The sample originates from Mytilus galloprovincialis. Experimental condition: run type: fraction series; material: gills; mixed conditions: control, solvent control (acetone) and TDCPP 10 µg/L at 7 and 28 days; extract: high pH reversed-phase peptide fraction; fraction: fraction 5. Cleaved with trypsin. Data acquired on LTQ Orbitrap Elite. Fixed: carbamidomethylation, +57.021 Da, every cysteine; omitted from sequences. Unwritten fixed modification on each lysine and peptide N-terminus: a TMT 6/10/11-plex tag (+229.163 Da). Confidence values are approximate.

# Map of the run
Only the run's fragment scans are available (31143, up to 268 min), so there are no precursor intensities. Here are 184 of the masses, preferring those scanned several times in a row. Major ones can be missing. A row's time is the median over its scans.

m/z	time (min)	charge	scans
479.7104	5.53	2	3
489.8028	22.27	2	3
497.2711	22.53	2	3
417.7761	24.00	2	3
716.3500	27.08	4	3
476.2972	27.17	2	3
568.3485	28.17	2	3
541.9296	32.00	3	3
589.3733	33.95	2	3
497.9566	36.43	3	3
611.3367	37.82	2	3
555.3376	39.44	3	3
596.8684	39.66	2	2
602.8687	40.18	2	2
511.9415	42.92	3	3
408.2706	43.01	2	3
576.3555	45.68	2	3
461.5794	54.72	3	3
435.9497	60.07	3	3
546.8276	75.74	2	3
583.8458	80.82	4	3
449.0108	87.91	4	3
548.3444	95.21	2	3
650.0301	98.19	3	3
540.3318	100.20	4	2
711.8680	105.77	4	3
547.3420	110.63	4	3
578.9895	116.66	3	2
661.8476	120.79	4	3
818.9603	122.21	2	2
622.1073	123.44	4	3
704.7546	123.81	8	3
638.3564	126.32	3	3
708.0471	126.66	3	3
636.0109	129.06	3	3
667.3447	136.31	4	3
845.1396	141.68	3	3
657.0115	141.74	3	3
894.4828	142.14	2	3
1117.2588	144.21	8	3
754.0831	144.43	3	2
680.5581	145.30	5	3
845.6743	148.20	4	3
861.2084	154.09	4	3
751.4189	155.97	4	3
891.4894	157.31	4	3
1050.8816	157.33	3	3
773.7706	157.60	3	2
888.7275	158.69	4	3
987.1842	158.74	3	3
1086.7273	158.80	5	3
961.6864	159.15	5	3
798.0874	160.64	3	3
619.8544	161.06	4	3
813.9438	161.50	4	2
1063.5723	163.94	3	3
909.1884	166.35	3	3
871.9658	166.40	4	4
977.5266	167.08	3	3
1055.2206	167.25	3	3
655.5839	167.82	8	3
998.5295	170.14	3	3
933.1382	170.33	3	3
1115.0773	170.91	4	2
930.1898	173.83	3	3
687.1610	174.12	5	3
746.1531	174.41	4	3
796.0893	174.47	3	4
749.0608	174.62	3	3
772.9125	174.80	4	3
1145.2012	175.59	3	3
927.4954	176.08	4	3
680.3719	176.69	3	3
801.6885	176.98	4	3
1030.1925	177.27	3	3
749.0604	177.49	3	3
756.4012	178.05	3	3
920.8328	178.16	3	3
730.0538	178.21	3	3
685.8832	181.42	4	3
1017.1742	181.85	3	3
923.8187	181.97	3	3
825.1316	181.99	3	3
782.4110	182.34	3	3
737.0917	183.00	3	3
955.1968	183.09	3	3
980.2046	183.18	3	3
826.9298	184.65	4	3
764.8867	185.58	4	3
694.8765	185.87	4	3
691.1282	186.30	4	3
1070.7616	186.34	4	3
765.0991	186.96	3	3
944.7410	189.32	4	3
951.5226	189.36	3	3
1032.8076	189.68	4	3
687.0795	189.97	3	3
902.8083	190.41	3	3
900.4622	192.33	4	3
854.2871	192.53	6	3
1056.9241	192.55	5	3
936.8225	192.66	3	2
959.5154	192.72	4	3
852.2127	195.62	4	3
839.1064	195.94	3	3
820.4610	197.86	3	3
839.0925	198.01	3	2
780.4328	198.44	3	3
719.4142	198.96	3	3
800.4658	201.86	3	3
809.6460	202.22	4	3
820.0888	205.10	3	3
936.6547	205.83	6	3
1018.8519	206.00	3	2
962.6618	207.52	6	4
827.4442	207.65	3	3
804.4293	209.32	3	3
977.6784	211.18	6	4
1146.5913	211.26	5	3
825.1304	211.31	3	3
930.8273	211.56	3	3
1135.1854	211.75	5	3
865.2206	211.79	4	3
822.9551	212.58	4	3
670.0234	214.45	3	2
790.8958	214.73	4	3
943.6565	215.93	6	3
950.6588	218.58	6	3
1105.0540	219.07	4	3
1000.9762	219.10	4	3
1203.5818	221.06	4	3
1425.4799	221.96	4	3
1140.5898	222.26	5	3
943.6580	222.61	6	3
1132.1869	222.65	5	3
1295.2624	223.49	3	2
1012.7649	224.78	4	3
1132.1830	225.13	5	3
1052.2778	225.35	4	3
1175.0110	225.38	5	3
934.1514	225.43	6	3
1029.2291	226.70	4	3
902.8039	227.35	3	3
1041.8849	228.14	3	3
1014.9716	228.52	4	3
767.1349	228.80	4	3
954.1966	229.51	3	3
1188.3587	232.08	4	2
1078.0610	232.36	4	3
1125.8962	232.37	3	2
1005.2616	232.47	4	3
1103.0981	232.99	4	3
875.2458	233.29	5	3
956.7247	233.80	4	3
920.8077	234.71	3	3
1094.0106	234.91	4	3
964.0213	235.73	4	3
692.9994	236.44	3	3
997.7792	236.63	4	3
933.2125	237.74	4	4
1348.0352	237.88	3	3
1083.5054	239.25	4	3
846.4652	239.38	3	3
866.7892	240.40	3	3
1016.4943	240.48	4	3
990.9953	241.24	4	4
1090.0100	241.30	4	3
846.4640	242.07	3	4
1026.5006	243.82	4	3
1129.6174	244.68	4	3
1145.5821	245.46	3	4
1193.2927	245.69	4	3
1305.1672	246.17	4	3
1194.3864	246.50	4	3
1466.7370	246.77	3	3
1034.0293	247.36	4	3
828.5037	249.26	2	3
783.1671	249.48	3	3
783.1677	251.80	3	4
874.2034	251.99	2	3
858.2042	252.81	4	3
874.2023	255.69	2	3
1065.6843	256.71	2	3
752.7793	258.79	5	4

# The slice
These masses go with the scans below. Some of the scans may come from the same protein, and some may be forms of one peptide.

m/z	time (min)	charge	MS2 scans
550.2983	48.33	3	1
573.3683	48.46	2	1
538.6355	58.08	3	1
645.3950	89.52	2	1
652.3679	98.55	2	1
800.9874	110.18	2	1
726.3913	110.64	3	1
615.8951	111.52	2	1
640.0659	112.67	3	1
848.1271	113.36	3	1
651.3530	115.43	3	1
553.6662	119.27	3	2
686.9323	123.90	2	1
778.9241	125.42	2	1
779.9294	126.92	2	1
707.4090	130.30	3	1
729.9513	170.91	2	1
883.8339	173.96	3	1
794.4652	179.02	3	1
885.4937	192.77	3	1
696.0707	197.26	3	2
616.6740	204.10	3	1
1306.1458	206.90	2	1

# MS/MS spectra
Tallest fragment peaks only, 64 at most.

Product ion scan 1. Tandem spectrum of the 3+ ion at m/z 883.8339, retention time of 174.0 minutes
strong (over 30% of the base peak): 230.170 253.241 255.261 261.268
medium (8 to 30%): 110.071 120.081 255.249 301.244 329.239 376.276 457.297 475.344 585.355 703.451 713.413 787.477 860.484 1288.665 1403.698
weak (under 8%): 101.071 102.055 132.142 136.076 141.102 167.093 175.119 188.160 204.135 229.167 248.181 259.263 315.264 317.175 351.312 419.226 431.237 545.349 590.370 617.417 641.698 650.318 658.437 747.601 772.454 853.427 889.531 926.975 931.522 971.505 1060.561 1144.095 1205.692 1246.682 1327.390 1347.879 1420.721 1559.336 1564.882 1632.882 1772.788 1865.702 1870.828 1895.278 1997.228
Best hit: VQQQFAELDDKWLDVK
Match confidence: near certain, 99%
Source protein: Dystonin (MGAL_10B005240, A0A8B6H9N8)
Annotation:
230.170,whole tag
475.344,y2
1403.698,b10
329.239,b1
1288.665,b9
376.276,y1
301.244,a1
457.297,b2
120.081,imm(F)
585.355,b3
713.413,b4
860.484,b5
703.451,y4
590.370,y3
1060.561,b7
889.531,y5
931.522,b6
101.071,imm(Q)
772.454,int DKWL
102.055,imm(E)

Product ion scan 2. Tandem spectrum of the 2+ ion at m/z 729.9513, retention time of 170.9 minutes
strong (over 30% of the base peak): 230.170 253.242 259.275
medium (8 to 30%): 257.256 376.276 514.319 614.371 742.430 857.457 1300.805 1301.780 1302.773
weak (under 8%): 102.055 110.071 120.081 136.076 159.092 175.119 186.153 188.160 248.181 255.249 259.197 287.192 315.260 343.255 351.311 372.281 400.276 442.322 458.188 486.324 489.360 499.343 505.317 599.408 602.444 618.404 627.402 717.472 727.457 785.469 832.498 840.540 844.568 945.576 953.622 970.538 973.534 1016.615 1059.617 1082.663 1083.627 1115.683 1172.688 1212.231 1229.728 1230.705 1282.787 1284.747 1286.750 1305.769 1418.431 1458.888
Best hit: GLNIDDLLK
Match confidence: near certain, 99%
Source protein: DUF4795 domain-containing protein (MGAL_10B048926, A0A8B6G5Q9)
Annotation:
230.170,whole tag
857.457,b6
376.276,y1
742.430,b5
514.319,b3
602.444,y3
372.281,a2
1083.627,b8
970.538,b7
717.472,y4
400.276,b2
287.192,b1
832.498,y5
1059.617,y7
489.360,y2
1458.888,parent
627.402,b4
599.408,a4
486.324,a3
945.576,y6
259.197,a1
458.188,int NIDD

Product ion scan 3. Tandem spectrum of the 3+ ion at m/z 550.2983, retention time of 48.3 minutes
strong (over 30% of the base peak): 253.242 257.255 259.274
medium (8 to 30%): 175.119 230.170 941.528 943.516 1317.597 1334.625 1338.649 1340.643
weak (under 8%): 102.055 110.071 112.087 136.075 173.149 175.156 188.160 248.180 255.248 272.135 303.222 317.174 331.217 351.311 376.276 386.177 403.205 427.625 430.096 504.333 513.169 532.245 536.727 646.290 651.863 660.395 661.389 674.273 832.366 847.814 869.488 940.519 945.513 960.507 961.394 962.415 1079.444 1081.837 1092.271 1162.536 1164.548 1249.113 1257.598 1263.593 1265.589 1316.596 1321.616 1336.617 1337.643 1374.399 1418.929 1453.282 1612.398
Best hit: TKEWNENNR
Match confidence: very likely, 90%
Source protein: Amine oxidase domain-containing protein (MGAL_10B084711, A0A8B6G0D3)
Annotation:
230.170,whole tag
175.119,y1
832.366,y6
331.217,b1
532.245,y4
961.394,y7
403.205,y3
112.087,imm(R-NH3)
386.177,y3-NH3
646.290,y5
303.222,a1
102.055,imm(E)
272.135,y2-NH3

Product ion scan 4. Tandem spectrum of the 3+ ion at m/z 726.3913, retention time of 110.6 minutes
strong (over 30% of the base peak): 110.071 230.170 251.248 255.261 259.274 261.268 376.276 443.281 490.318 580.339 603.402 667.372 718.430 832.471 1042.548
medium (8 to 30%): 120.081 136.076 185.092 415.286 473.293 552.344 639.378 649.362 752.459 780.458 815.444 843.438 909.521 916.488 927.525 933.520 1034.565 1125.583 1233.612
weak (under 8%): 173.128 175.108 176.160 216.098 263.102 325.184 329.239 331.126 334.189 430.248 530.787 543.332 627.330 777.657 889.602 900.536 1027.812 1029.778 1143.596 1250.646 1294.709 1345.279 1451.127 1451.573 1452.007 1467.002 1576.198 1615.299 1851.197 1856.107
Best hit: VNHSLFDTTTNDINK
Match confidence: near certain, 99%
Source protein: DUF4795 domain-containing protein (MGAL_10B048926, A0A8B6G5Q9)
Annotation:
490.318,y2
230.170,whole tag
667.372,b4
443.281,b2
580.339,b3
603.402,y3
376.276,y1
110.071,imm(H)
718.430,y4
832.471,y5
1042.548,b7
933.520,y6
780.458,b5
552.344,a3
120.081,imm(F)
927.525,b6
1034.565,y7
639.378,a4
909.521,b6-H2O
752.459,a5
916.488,y6-NH3
473.293,y2-NH3
815.444,y5-NH3
1125.583,b8-H2O
649.362,b4-H2O
1233.612,y9-NH3
415.286,a2
1143.596,b8
329.239,b1
1250.646,y9
325.184,b4-H2O^2
331.126,int TND
263.102,int FD
334.189,b4^2
216.098,int TN

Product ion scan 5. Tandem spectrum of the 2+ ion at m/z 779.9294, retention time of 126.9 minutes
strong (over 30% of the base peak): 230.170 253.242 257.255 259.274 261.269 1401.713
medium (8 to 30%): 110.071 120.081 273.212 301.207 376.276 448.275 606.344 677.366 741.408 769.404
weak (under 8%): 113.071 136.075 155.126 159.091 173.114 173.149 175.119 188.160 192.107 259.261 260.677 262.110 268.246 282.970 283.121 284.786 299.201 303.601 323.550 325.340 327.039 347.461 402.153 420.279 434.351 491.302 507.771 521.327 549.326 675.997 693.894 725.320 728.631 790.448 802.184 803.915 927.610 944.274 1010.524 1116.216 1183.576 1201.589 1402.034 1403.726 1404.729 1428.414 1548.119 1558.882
Best hit: AFTGYLGEDK
Match confidence: near certain, 99%
Source protein: S-formylglutathione hydrolase (MGAL_10B010033, A0A8B6ED11)
Annotation:
230.170,whole tag
376.276,y1
301.207,b1
606.344,b4
769.404,b5
741.408,a5
677.366,y4
120.081,imm(F)
448.275,b2
273.212,a1
521.327,a3
136.075,imm(Y)
1183.576,b9
1010.524,y7
790.448,y5
491.302,y2
549.326,b3
420.279,a2

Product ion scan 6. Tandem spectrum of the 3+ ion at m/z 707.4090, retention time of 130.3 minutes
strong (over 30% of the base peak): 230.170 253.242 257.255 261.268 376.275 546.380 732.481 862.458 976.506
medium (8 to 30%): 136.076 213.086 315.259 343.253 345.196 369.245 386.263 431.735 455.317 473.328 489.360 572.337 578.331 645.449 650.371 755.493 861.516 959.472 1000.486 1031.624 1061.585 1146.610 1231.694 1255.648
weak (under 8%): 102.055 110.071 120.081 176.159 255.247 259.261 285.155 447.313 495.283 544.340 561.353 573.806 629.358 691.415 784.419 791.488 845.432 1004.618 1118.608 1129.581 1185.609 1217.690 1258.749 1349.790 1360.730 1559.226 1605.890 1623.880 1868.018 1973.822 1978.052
Best hit: RPYTN(deam)NIGLESVGLK
Match confidence: very likely, 95%
Source protein: Dihydrolipoyl dehydrogenase (MGAL_10B044191, A0A8B6DQH5)
Annotation:
230.170,whole tag
546.380,y3
376.275,y1
862.458,b5
732.481,y5
976.506,b6
1146.610,b8
1031.624,y8
861.516,y6
489.360,y2
645.449,y4
431.735,b5^2
136.076,imm(Y)
959.472,b6-NH3
845.432,b5-NH3
629.358,b3-NH3
1129.581,b8-NH3
1118.608,a8
102.055,imm(E)
1258.749,y10
285.155,int NIG
573.806,b8^2

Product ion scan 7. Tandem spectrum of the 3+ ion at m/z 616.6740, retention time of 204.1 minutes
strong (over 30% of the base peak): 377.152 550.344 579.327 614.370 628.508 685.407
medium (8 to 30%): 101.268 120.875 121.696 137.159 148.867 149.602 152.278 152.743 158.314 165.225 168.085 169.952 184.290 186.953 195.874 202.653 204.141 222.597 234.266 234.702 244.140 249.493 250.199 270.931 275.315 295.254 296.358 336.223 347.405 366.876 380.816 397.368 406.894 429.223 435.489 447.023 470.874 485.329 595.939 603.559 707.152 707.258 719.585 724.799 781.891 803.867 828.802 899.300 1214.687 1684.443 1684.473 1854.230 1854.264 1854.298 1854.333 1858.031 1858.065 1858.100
Best hit: AALEAINELDLFGSR
Match confidence: very likely, 90%
Source protein: Phosphorylase b kinase regulatory subunit (MGAL_10B023945, A0A8B6EZ59)
Annotation:
614.370,b4
685.407,b5
579.327,y5
485.329,b3
244.140,y2-H2O

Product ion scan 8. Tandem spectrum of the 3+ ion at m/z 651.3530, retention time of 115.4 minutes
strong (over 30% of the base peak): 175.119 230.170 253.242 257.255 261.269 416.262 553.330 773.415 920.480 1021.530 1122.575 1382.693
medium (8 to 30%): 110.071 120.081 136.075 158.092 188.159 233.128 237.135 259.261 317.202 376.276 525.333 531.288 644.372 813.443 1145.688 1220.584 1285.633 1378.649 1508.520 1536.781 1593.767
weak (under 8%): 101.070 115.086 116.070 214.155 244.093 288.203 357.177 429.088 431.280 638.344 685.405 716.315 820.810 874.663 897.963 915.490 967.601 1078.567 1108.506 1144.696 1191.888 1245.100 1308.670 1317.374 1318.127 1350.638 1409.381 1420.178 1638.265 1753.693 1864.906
Best hit: SPRPYTTFELDQIR
Match confidence: near certain, 99%
Source protein: DUF4795 domain-containing protein (MGAL_10B048926, A0A8B6G5Q9)
Annotation:
1382.693,y11
553.330,b3-NH3
230.170,whole tag
416.262,y3
1122.575,y9
920.480,y7
175.119,y1
1021.530,y8
773.415,y6
644.372,y5
317.202,b1
120.081,imm(F)
1285.633,y10
1536.781,b11
813.443,b5-NH3
136.075,imm(Y)
158.092,y1-NH3
531.288,y4
101.070,imm(Q)
357.177,int LDQ
288.203,y2
1308.670,b9
244.093,int DQ

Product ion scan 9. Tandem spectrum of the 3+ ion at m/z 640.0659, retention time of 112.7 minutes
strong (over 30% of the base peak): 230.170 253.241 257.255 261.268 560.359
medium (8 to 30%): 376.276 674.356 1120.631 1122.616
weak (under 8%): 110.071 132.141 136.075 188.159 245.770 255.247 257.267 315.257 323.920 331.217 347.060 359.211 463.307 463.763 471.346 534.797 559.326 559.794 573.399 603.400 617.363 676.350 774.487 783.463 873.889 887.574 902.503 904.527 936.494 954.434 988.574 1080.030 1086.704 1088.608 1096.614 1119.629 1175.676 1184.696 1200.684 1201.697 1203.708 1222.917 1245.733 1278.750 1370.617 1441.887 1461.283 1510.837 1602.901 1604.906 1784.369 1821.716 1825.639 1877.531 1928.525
Best hit: ETVDKLTIPSK
Match confidence: near certain, 99%
Source protein: Isoleucine--tRNA ligase, cytoplasmic (MGAL_10B019699, A0A8B6DZ60)
Annotation:
560.359,y3
230.170,whole tag
376.276,y1
674.356,b4
1245.733,b7
359.211,b1
331.217,a1
1441.887,y9-NH3
887.574,y6
559.326,b3
774.487,y5
463.307,y2

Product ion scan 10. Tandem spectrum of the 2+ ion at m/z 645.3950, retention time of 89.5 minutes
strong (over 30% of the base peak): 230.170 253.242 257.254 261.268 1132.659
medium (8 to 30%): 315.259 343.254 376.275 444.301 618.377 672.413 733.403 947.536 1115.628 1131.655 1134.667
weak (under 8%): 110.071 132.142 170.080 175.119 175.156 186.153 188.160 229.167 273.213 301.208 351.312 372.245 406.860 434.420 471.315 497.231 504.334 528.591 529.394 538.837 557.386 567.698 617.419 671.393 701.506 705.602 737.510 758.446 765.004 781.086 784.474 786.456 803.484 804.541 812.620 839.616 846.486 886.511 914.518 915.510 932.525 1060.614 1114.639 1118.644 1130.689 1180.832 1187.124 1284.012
Best hit: ITLDNQK
Match confidence: near certain, 99%
Source protein: TPM domain-containing protein (MGAL_10B078423, A0A8B6H245)
Annotation:
230.170,whole tag
672.413,b4
947.536,y6
618.377,y3
315.259,a1
343.254,b1
376.275,y1
733.403,y4
444.301,b2
786.456,b5
846.486,y5
504.334,y2
557.386,b3
914.518,b6
529.394,a3
Likely interfering peptide: AAVAELQK (2+), giving b2 372.245, b3 471.315, y3 617.419, b5 671.393, b6 784.474

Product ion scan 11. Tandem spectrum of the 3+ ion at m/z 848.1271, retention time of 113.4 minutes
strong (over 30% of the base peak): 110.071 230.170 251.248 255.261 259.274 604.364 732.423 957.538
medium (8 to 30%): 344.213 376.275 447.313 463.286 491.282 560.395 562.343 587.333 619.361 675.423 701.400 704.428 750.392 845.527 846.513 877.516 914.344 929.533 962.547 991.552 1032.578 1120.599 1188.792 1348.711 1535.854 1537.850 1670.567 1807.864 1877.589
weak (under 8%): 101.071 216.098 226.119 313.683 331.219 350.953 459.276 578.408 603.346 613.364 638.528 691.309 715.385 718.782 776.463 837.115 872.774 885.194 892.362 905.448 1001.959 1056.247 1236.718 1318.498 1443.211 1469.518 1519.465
Best hit: NFIQPQHTNIENTTDLAK
Match confidence: near certain, 99%
Source protein: Amine oxidase domain-containing protein (MGAL_10B084711, A0A8B6G0D3)
Annotation:
732.423,b4
957.538,b6
110.071,imm(H)
604.364,b3
230.170,whole tag
1120.599,y8
376.275,y1
491.282,b2
447.313,y2
929.533,a6
560.395,y3
991.552,y7
877.516,y6
344.213,b1
704.428,a4
463.286,a2
587.333,b3-NH3
675.423,y4
101.071,imm(Q)
216.098,int TN
226.119,int QP
776.463,y5
Likely interfering peptide: TQQYVIIGGEK (2+), giving b2 459.276, y4 619.361, b4 750.392, y6 845.527, b6 962.547

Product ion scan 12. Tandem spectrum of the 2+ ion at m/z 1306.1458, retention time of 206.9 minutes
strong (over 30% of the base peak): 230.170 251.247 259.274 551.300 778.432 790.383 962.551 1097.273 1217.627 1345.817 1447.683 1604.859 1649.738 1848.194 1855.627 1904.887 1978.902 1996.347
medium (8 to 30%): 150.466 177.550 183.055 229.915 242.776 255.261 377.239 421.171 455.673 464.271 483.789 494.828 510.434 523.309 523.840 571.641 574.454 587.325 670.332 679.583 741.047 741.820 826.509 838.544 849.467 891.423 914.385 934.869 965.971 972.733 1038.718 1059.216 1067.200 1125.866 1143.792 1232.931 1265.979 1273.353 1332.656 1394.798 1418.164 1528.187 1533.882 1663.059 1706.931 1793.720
Best hit: FSSINALSDDDLTNVWENVSR
Match confidence: near certain, 99%
Source protein: CCDC81 HU domain-containing protein (MGAL_10B071219, A0A8B6FUQ9)
Annotation:
1217.627,y10
962.551,b7
1649.738,y14
778.432,b5
790.383,y6
230.170,whole tag
1447.683,y12
551.300,b3
377.239,b1
1332.656,y11
849.467,b6
464.271,b2
523.309,a3

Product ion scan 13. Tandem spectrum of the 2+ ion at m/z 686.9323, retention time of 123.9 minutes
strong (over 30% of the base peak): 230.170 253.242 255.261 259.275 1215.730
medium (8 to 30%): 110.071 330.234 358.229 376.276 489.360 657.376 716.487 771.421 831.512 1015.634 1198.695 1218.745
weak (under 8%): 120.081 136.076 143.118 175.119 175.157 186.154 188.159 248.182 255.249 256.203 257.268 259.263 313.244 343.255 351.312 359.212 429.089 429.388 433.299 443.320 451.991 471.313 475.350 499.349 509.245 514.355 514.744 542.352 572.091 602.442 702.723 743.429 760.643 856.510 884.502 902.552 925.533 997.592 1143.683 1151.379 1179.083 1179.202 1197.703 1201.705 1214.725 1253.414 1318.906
Best hit: QLADNLLK
Match confidence: near certain, 99%
Source protein: Dystonin (MGAL_10B005240, A0A8B6H9N8)
Annotation:
230.170,whole tag
358.229,b1
771.421,b5
376.276,y1
657.376,b4
716.487,y4
489.360,y2
330.234,a1
1015.634,y7
831.512,y5
884.502,b6
856.510,a6
471.313,b2
542.352,b3
997.592,b7
902.552,y6
602.442,y3
514.355,a3
743.429,a5
443.320,a2

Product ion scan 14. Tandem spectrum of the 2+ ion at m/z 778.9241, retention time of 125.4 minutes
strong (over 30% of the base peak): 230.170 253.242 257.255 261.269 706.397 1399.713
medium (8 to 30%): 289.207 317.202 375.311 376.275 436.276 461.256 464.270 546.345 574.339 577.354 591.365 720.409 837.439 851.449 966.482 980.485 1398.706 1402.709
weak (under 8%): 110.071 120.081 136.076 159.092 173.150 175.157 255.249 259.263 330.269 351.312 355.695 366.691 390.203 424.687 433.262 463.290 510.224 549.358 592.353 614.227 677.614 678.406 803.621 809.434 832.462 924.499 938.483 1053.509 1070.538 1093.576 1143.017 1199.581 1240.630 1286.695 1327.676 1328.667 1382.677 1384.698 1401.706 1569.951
Best hit: SFLEMESQK
Match confidence: near certain, 99%
Source protein: Mitochondrial import inner membrane translocase subunit (MGAL_10B077171, A0A8B6G0I9)
Annotation:
230.170,whole tag
706.397,b4
317.202,b1
577.354,b3
464.270,b2
837.439,b5
591.365,y3
851.449,y5
980.485,y6
966.482,b6
289.207,a1
574.339,y3-NH3
376.275,y1
436.276,a2
720.409,y4
1093.576,y7
938.483,a6
1053.509,b7
549.358,a3
678.406,a4
120.081,imm(F)
390.203,int FLE

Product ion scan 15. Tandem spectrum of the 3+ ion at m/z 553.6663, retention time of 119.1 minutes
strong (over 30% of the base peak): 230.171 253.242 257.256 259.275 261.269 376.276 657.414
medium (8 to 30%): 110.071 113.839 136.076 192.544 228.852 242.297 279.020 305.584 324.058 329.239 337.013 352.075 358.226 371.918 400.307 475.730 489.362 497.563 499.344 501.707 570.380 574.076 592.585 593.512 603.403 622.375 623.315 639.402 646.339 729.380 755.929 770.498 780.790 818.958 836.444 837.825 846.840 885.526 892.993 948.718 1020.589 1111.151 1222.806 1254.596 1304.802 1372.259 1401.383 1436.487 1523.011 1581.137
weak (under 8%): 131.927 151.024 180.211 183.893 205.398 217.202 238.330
Best hit: VIGASIDGNNIK
Match confidence: near certain, 99%
Source protein: Dihydrolipoyl dehydrogenase (MGAL_10B044191, A0A8B6DQH5)
Annotation:
376.276,y1
230.171,whole tag
657.414,b5
499.344,b3
570.380,b4
639.402,b5-H2O
885.526,b7
770.498,b6
329.239,b1
603.403,y3
489.362,y2

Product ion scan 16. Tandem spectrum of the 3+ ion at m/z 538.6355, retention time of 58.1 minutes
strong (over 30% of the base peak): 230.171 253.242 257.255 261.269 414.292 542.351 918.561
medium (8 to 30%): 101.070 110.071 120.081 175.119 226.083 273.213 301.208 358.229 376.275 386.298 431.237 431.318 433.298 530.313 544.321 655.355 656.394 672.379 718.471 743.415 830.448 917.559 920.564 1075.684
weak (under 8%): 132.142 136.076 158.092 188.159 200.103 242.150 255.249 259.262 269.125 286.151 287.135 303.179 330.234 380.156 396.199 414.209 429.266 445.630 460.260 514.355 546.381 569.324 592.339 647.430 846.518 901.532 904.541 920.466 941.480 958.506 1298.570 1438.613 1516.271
Best hit: AIQNQSAQLQQR
Match confidence: near certain, 99%
Source protein: Dystonin (MGAL_10B005240, A0A8B6H9N8)
Annotation:
230.171,whole tag
414.292,b2
542.351,b3
830.448,y7
301.208,b1
743.415,y6
672.379,y5
544.321,y4
101.070,imm(Q)
175.119,y1
656.394,b4
386.298,a2
431.237,y3
655.355,y5-NH3
273.213,a1
514.355,a3
414.209,y3-NH3
303.179,y2
286.151,y2-NH3
269.125,int QSA-H2O
287.135,int QSA
958.506,y8
941.480,y8-NH3
158.092,y1-NH3

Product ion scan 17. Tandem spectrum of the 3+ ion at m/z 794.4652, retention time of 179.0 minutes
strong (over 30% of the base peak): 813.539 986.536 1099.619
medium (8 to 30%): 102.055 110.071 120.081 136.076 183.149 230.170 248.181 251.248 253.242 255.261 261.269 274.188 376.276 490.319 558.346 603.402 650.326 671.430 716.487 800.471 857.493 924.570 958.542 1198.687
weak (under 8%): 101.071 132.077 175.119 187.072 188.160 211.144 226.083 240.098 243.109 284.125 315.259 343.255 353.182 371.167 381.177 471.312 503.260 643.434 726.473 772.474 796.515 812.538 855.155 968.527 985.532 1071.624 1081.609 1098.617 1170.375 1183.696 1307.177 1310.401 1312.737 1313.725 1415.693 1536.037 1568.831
Best hit: LQSLEGELVNQQPLLNK
Match confidence: near certain, 99%
Source protein: Dystonin (MGAL_10B005240, A0A8B6H9N8)
Annotation:
986.536,b7
813.539,y5
1099.619,b8
857.493,b6
800.471,b5
230.170,whole tag
603.402,y3
490.319,y2
958.542,a7
671.430,b4
1198.687,b9
376.276,y1
716.487,y4
558.346,b3
183.149,int PL-CO
102.055,imm(E)
924.570,y6-NH3
471.312,b2
1071.624,a8
211.144,int PL
243.109,int NQ
343.255,b1
1312.737,b10
187.072,int EG
643.434,a4
1183.696,y8
315.259,a1
968.527,b7-H2O
101.071,imm(Q)
772.474,a5
796.515,y5-NH3
1081.609,b8-H2O
371.167,int NQQ

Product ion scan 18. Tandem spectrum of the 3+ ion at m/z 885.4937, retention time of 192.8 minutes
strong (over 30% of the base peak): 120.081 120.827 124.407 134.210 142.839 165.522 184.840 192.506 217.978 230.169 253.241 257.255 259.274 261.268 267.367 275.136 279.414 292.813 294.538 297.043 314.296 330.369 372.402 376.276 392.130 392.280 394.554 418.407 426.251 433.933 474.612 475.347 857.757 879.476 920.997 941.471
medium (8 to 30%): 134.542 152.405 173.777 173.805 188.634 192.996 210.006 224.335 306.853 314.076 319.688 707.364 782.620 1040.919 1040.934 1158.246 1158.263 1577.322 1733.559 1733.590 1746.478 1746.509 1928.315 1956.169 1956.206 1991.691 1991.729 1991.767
Best hit: no confident match

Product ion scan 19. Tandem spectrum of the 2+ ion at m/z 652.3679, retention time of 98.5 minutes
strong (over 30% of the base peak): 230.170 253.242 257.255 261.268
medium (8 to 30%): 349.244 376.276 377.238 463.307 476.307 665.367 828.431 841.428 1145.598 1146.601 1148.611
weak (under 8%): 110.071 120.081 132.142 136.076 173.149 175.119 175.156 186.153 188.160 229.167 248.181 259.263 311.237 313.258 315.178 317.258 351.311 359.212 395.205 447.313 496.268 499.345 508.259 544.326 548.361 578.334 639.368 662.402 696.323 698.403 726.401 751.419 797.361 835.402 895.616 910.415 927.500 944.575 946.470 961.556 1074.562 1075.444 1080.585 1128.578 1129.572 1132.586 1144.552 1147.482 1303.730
Best hit: FVYSDSK
Match confidence: near certain, 99%
Source protein: Isoleucine--tRNA ligase, cytoplasmic (MGAL_10B019699, A0A8B6DZ60)
Annotation:
230.170,whole tag
377.238,b1
463.307,y2
828.431,y5
841.428,b5
476.307,b2
349.244,a1
376.276,y1
665.367,y4
136.076,imm(Y)
927.500,y6
639.368,b3
1303.730,parent
578.334,y3
726.401,b4
120.081,imm(F)
698.403,a4
Likely interfering peptide: YDMGVDGYR (2+), giving y1 175.119, y3 395.205, b2 508.259, b4 696.323, y7 797.361, b6 910.415

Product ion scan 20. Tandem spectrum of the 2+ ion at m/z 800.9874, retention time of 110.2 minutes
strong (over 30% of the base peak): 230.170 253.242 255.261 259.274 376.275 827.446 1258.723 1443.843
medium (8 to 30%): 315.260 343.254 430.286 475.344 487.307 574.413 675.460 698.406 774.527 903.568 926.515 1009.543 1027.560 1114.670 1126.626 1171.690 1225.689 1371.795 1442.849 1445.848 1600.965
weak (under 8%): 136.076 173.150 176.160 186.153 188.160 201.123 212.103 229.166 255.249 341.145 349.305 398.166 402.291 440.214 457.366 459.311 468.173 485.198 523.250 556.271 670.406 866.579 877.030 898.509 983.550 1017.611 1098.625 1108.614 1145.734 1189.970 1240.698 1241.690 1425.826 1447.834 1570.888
Best hit: ISGPNEVTVVK
Match confidence: near certain, 99%
Source protein: Dihydrolipoyl dehydrogenase (MGAL_10B044191, A0A8B6DQH5)
Annotation:
230.170,whole tag
1258.723,y10
827.446,b6
376.275,y1
343.254,b1
315.260,a1
1027.560,b8
675.460,y4
926.515,b7
1126.626,b9
475.344,y2
430.286,b2
487.307,b3
1600.965,parent
1171.690,y9
574.413,y3
1225.689,b10
774.527,y5
1114.670,y8
698.406,b5
1009.543,b8-H2O
903.568,y6
341.145,int PNE
402.291,a2
670.406,a5
1108.614,b9-H2O
1017.611,y7
212.103,int PN
398.166,int GPNE
1241.690,y10-NH3
440.214,int PNEV
201.123,int VT
459.311,a3
1240.698,y10-H2O

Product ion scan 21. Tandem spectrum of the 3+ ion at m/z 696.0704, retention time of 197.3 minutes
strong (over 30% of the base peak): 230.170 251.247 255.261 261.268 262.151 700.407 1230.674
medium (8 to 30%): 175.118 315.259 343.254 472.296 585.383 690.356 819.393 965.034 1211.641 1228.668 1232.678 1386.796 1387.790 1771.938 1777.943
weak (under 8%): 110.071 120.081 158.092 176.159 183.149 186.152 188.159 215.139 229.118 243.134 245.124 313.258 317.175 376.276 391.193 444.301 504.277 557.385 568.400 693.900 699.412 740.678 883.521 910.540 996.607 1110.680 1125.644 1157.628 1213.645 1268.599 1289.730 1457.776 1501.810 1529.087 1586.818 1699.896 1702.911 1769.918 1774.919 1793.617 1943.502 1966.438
Best hit: LELDPLKEWLESR
Match confidence: near certain, 99%
Source protein: DUF4795 domain-containing protein (MGAL_10B048926, A0A8B6G5Q9)
Annotation:
700.407,b4
230.170,whole tag
262.151,y2
472.296,b2
690.356,y5
175.118,y1
343.254,b1
1387.790,y9+i
819.393,y6
1386.796,y9
585.383,b3
315.259,a1
693.900,y9^2
504.277,y4
910.540,b6
444.301,a2
568.400,int PLK
391.193,y3
557.385,a3
158.092,y1-NH3
245.124,y2-NH3
996.607,int PLKEWL
883.521,int PLKEW
1501.810,y10
1289.730,y8

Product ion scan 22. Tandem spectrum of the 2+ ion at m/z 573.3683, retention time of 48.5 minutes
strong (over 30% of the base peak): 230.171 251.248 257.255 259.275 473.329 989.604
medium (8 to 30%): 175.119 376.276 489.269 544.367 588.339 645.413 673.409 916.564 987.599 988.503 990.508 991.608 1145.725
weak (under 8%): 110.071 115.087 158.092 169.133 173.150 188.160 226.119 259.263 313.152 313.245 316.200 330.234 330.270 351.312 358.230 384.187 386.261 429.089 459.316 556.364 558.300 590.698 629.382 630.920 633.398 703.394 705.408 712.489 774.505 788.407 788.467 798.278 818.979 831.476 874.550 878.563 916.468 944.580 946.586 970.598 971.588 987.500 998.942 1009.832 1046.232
Best hit: unassigned

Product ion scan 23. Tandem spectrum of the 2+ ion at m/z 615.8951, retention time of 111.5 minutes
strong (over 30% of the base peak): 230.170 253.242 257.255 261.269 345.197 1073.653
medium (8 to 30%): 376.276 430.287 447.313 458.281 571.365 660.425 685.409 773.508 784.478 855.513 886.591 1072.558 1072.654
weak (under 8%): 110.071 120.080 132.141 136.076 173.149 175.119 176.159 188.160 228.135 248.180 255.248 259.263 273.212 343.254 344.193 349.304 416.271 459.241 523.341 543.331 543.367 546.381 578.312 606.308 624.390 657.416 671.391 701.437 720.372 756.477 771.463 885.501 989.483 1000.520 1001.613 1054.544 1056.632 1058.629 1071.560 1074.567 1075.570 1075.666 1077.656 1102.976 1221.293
Best hit: DLINVAK
Match confidence: near certain, 99%
Source protein: rRNA 2'-O-methyltransferase fibrillarin (MGAL_10B073723, A0A8B6ENU1)
Annotation:
230.170,whole tag
345.197,b1
685.409,b4
458.281,b2
660.425,y4
376.276,y1
784.478,b5
447.313,y2
571.365,b3
430.287,a2
855.513,b6
773.508,y5
886.591,y6
546.381,y3
756.477,y5-NH3
657.416,a4
543.367,a3

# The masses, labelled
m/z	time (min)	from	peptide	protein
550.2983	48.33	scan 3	TKEWNENNR	Amine oxidase domain-containing protein (A0A8B6G0D3)
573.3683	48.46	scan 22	unlabelled	-
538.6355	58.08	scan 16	AIQNQSAQLQQR	Dystonin (A0A8B6H9N8)
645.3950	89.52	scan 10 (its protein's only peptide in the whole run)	ITLDNQK	TPM domain-containing protein (A0A8B6H245) (rests on one peptide)
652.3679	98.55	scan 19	FVYSDSK	Isoleucine--tRNA ligase, cytoplasmic (A0A8B6DZ60)
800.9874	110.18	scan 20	ISGPNEVTVVK	Dihydrolipoyl dehydrogenase (A0A8B6DQH5)
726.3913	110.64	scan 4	VNHSLFDTTTNDINK	DUF4795 domain-containing protein (A0A8B6G5Q9)
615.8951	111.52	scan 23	DLINVAK	rRNA 2'-O-methyltransferase fibrillarin (A0A8B6ENU1)
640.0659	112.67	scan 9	ETVDKLTIPSK	Isoleucine--tRNA ligase, cytoplasmic (A0A8B6DZ60)
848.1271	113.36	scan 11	NFIQPQHTNIENTTDLAK	Amine oxidase domain-containing protein (A0A8B6G0D3)
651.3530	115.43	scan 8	SPRPYTTFELDQIR	DUF4795 domain-containing protein (A0A8B6G5Q9)
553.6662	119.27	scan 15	VIGASIDGNNIK	Dihydrolipoyl dehydrogenase (A0A8B6DQH5)
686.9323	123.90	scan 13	QLADNLLK	Dystonin (A0A8B6H9N8)
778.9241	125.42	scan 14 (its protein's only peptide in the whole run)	SFLEMESQK	Mitochondrial import inner membrane translocase subunit (A0A8B6G0I9) (rests on one peptide)
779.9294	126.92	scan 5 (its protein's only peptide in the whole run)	AFTGYLGEDK	S-formylglutathione hydrolase (A0A8B6ED11) (rests on one peptide)
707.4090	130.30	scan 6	RPYTN(deam)NIGLESVGLK	Dihydrolipoyl dehydrogenase (A0A8B6DQH5)
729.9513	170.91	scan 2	GLNIDDLLK	DUF4795 domain-containing protein (A0A8B6G5Q9)
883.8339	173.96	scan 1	VQQQFAELDDKWLDVK	Dystonin (A0A8B6H9N8)
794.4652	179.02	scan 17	LQSLEGELVNQQPLLNK	Dystonin (A0A8B6H9N8)
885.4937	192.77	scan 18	unlabelled	-
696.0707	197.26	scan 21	LELDPLKEWLESR	DUF4795 domain-containing protein (A0A8B6G5Q9)
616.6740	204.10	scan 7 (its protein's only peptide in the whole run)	AALEAINELDLFGSR	Phosphorylase b kinase regulatory subunit (A0A8B6EZ59) (rests on one peptide)
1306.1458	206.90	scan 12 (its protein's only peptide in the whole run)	FSSINALSDDDLTNVWENVSR	CCDC81 HU domain-containing protein (A0A8B6FUQ9) (rests on one peptide)

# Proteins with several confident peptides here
- Scans 1, 13, 16 and 17: 4 peptides of Dystonin (MGAL_10B005240, A0A8B6H9N8). These scans cover residues 2554-2569, 2693-2709, 3365-3372 and 3381-3392 of its 5335 residues.
- Scans 2, 4, 8 and 21: 4 peptides of DUF4795 domain-containing protein (MGAL_10B048926, A0A8B6G5Q9). These scans cover residues 27-35, 482-496, 530-542 and 607-620 of its 845 residues.
- Scans 3 and 11: 2 peptides of Amine oxidase domain-containing protein (MGAL_10B084711, A0A8B6G0D3). These scans cover residues 192-200 and 334-351 of its 583 residues.
- Scans 6, 15 and 20: 3 peptides of Dihydrolipoyl dehydrogenase (MGAL_10B044191, A0A8B6DQH5). These scans cover residues 152-162, 274-285 and 311-325 of its 504 residues.
- Scans 9 and 19: 2 peptides of Isoleucine--tRNA ligase, cytoplasmic (MGAL_10B019699, A0A8B6DZ60). These scans cover residues 502-512 and 679-685 of its 1274 residues.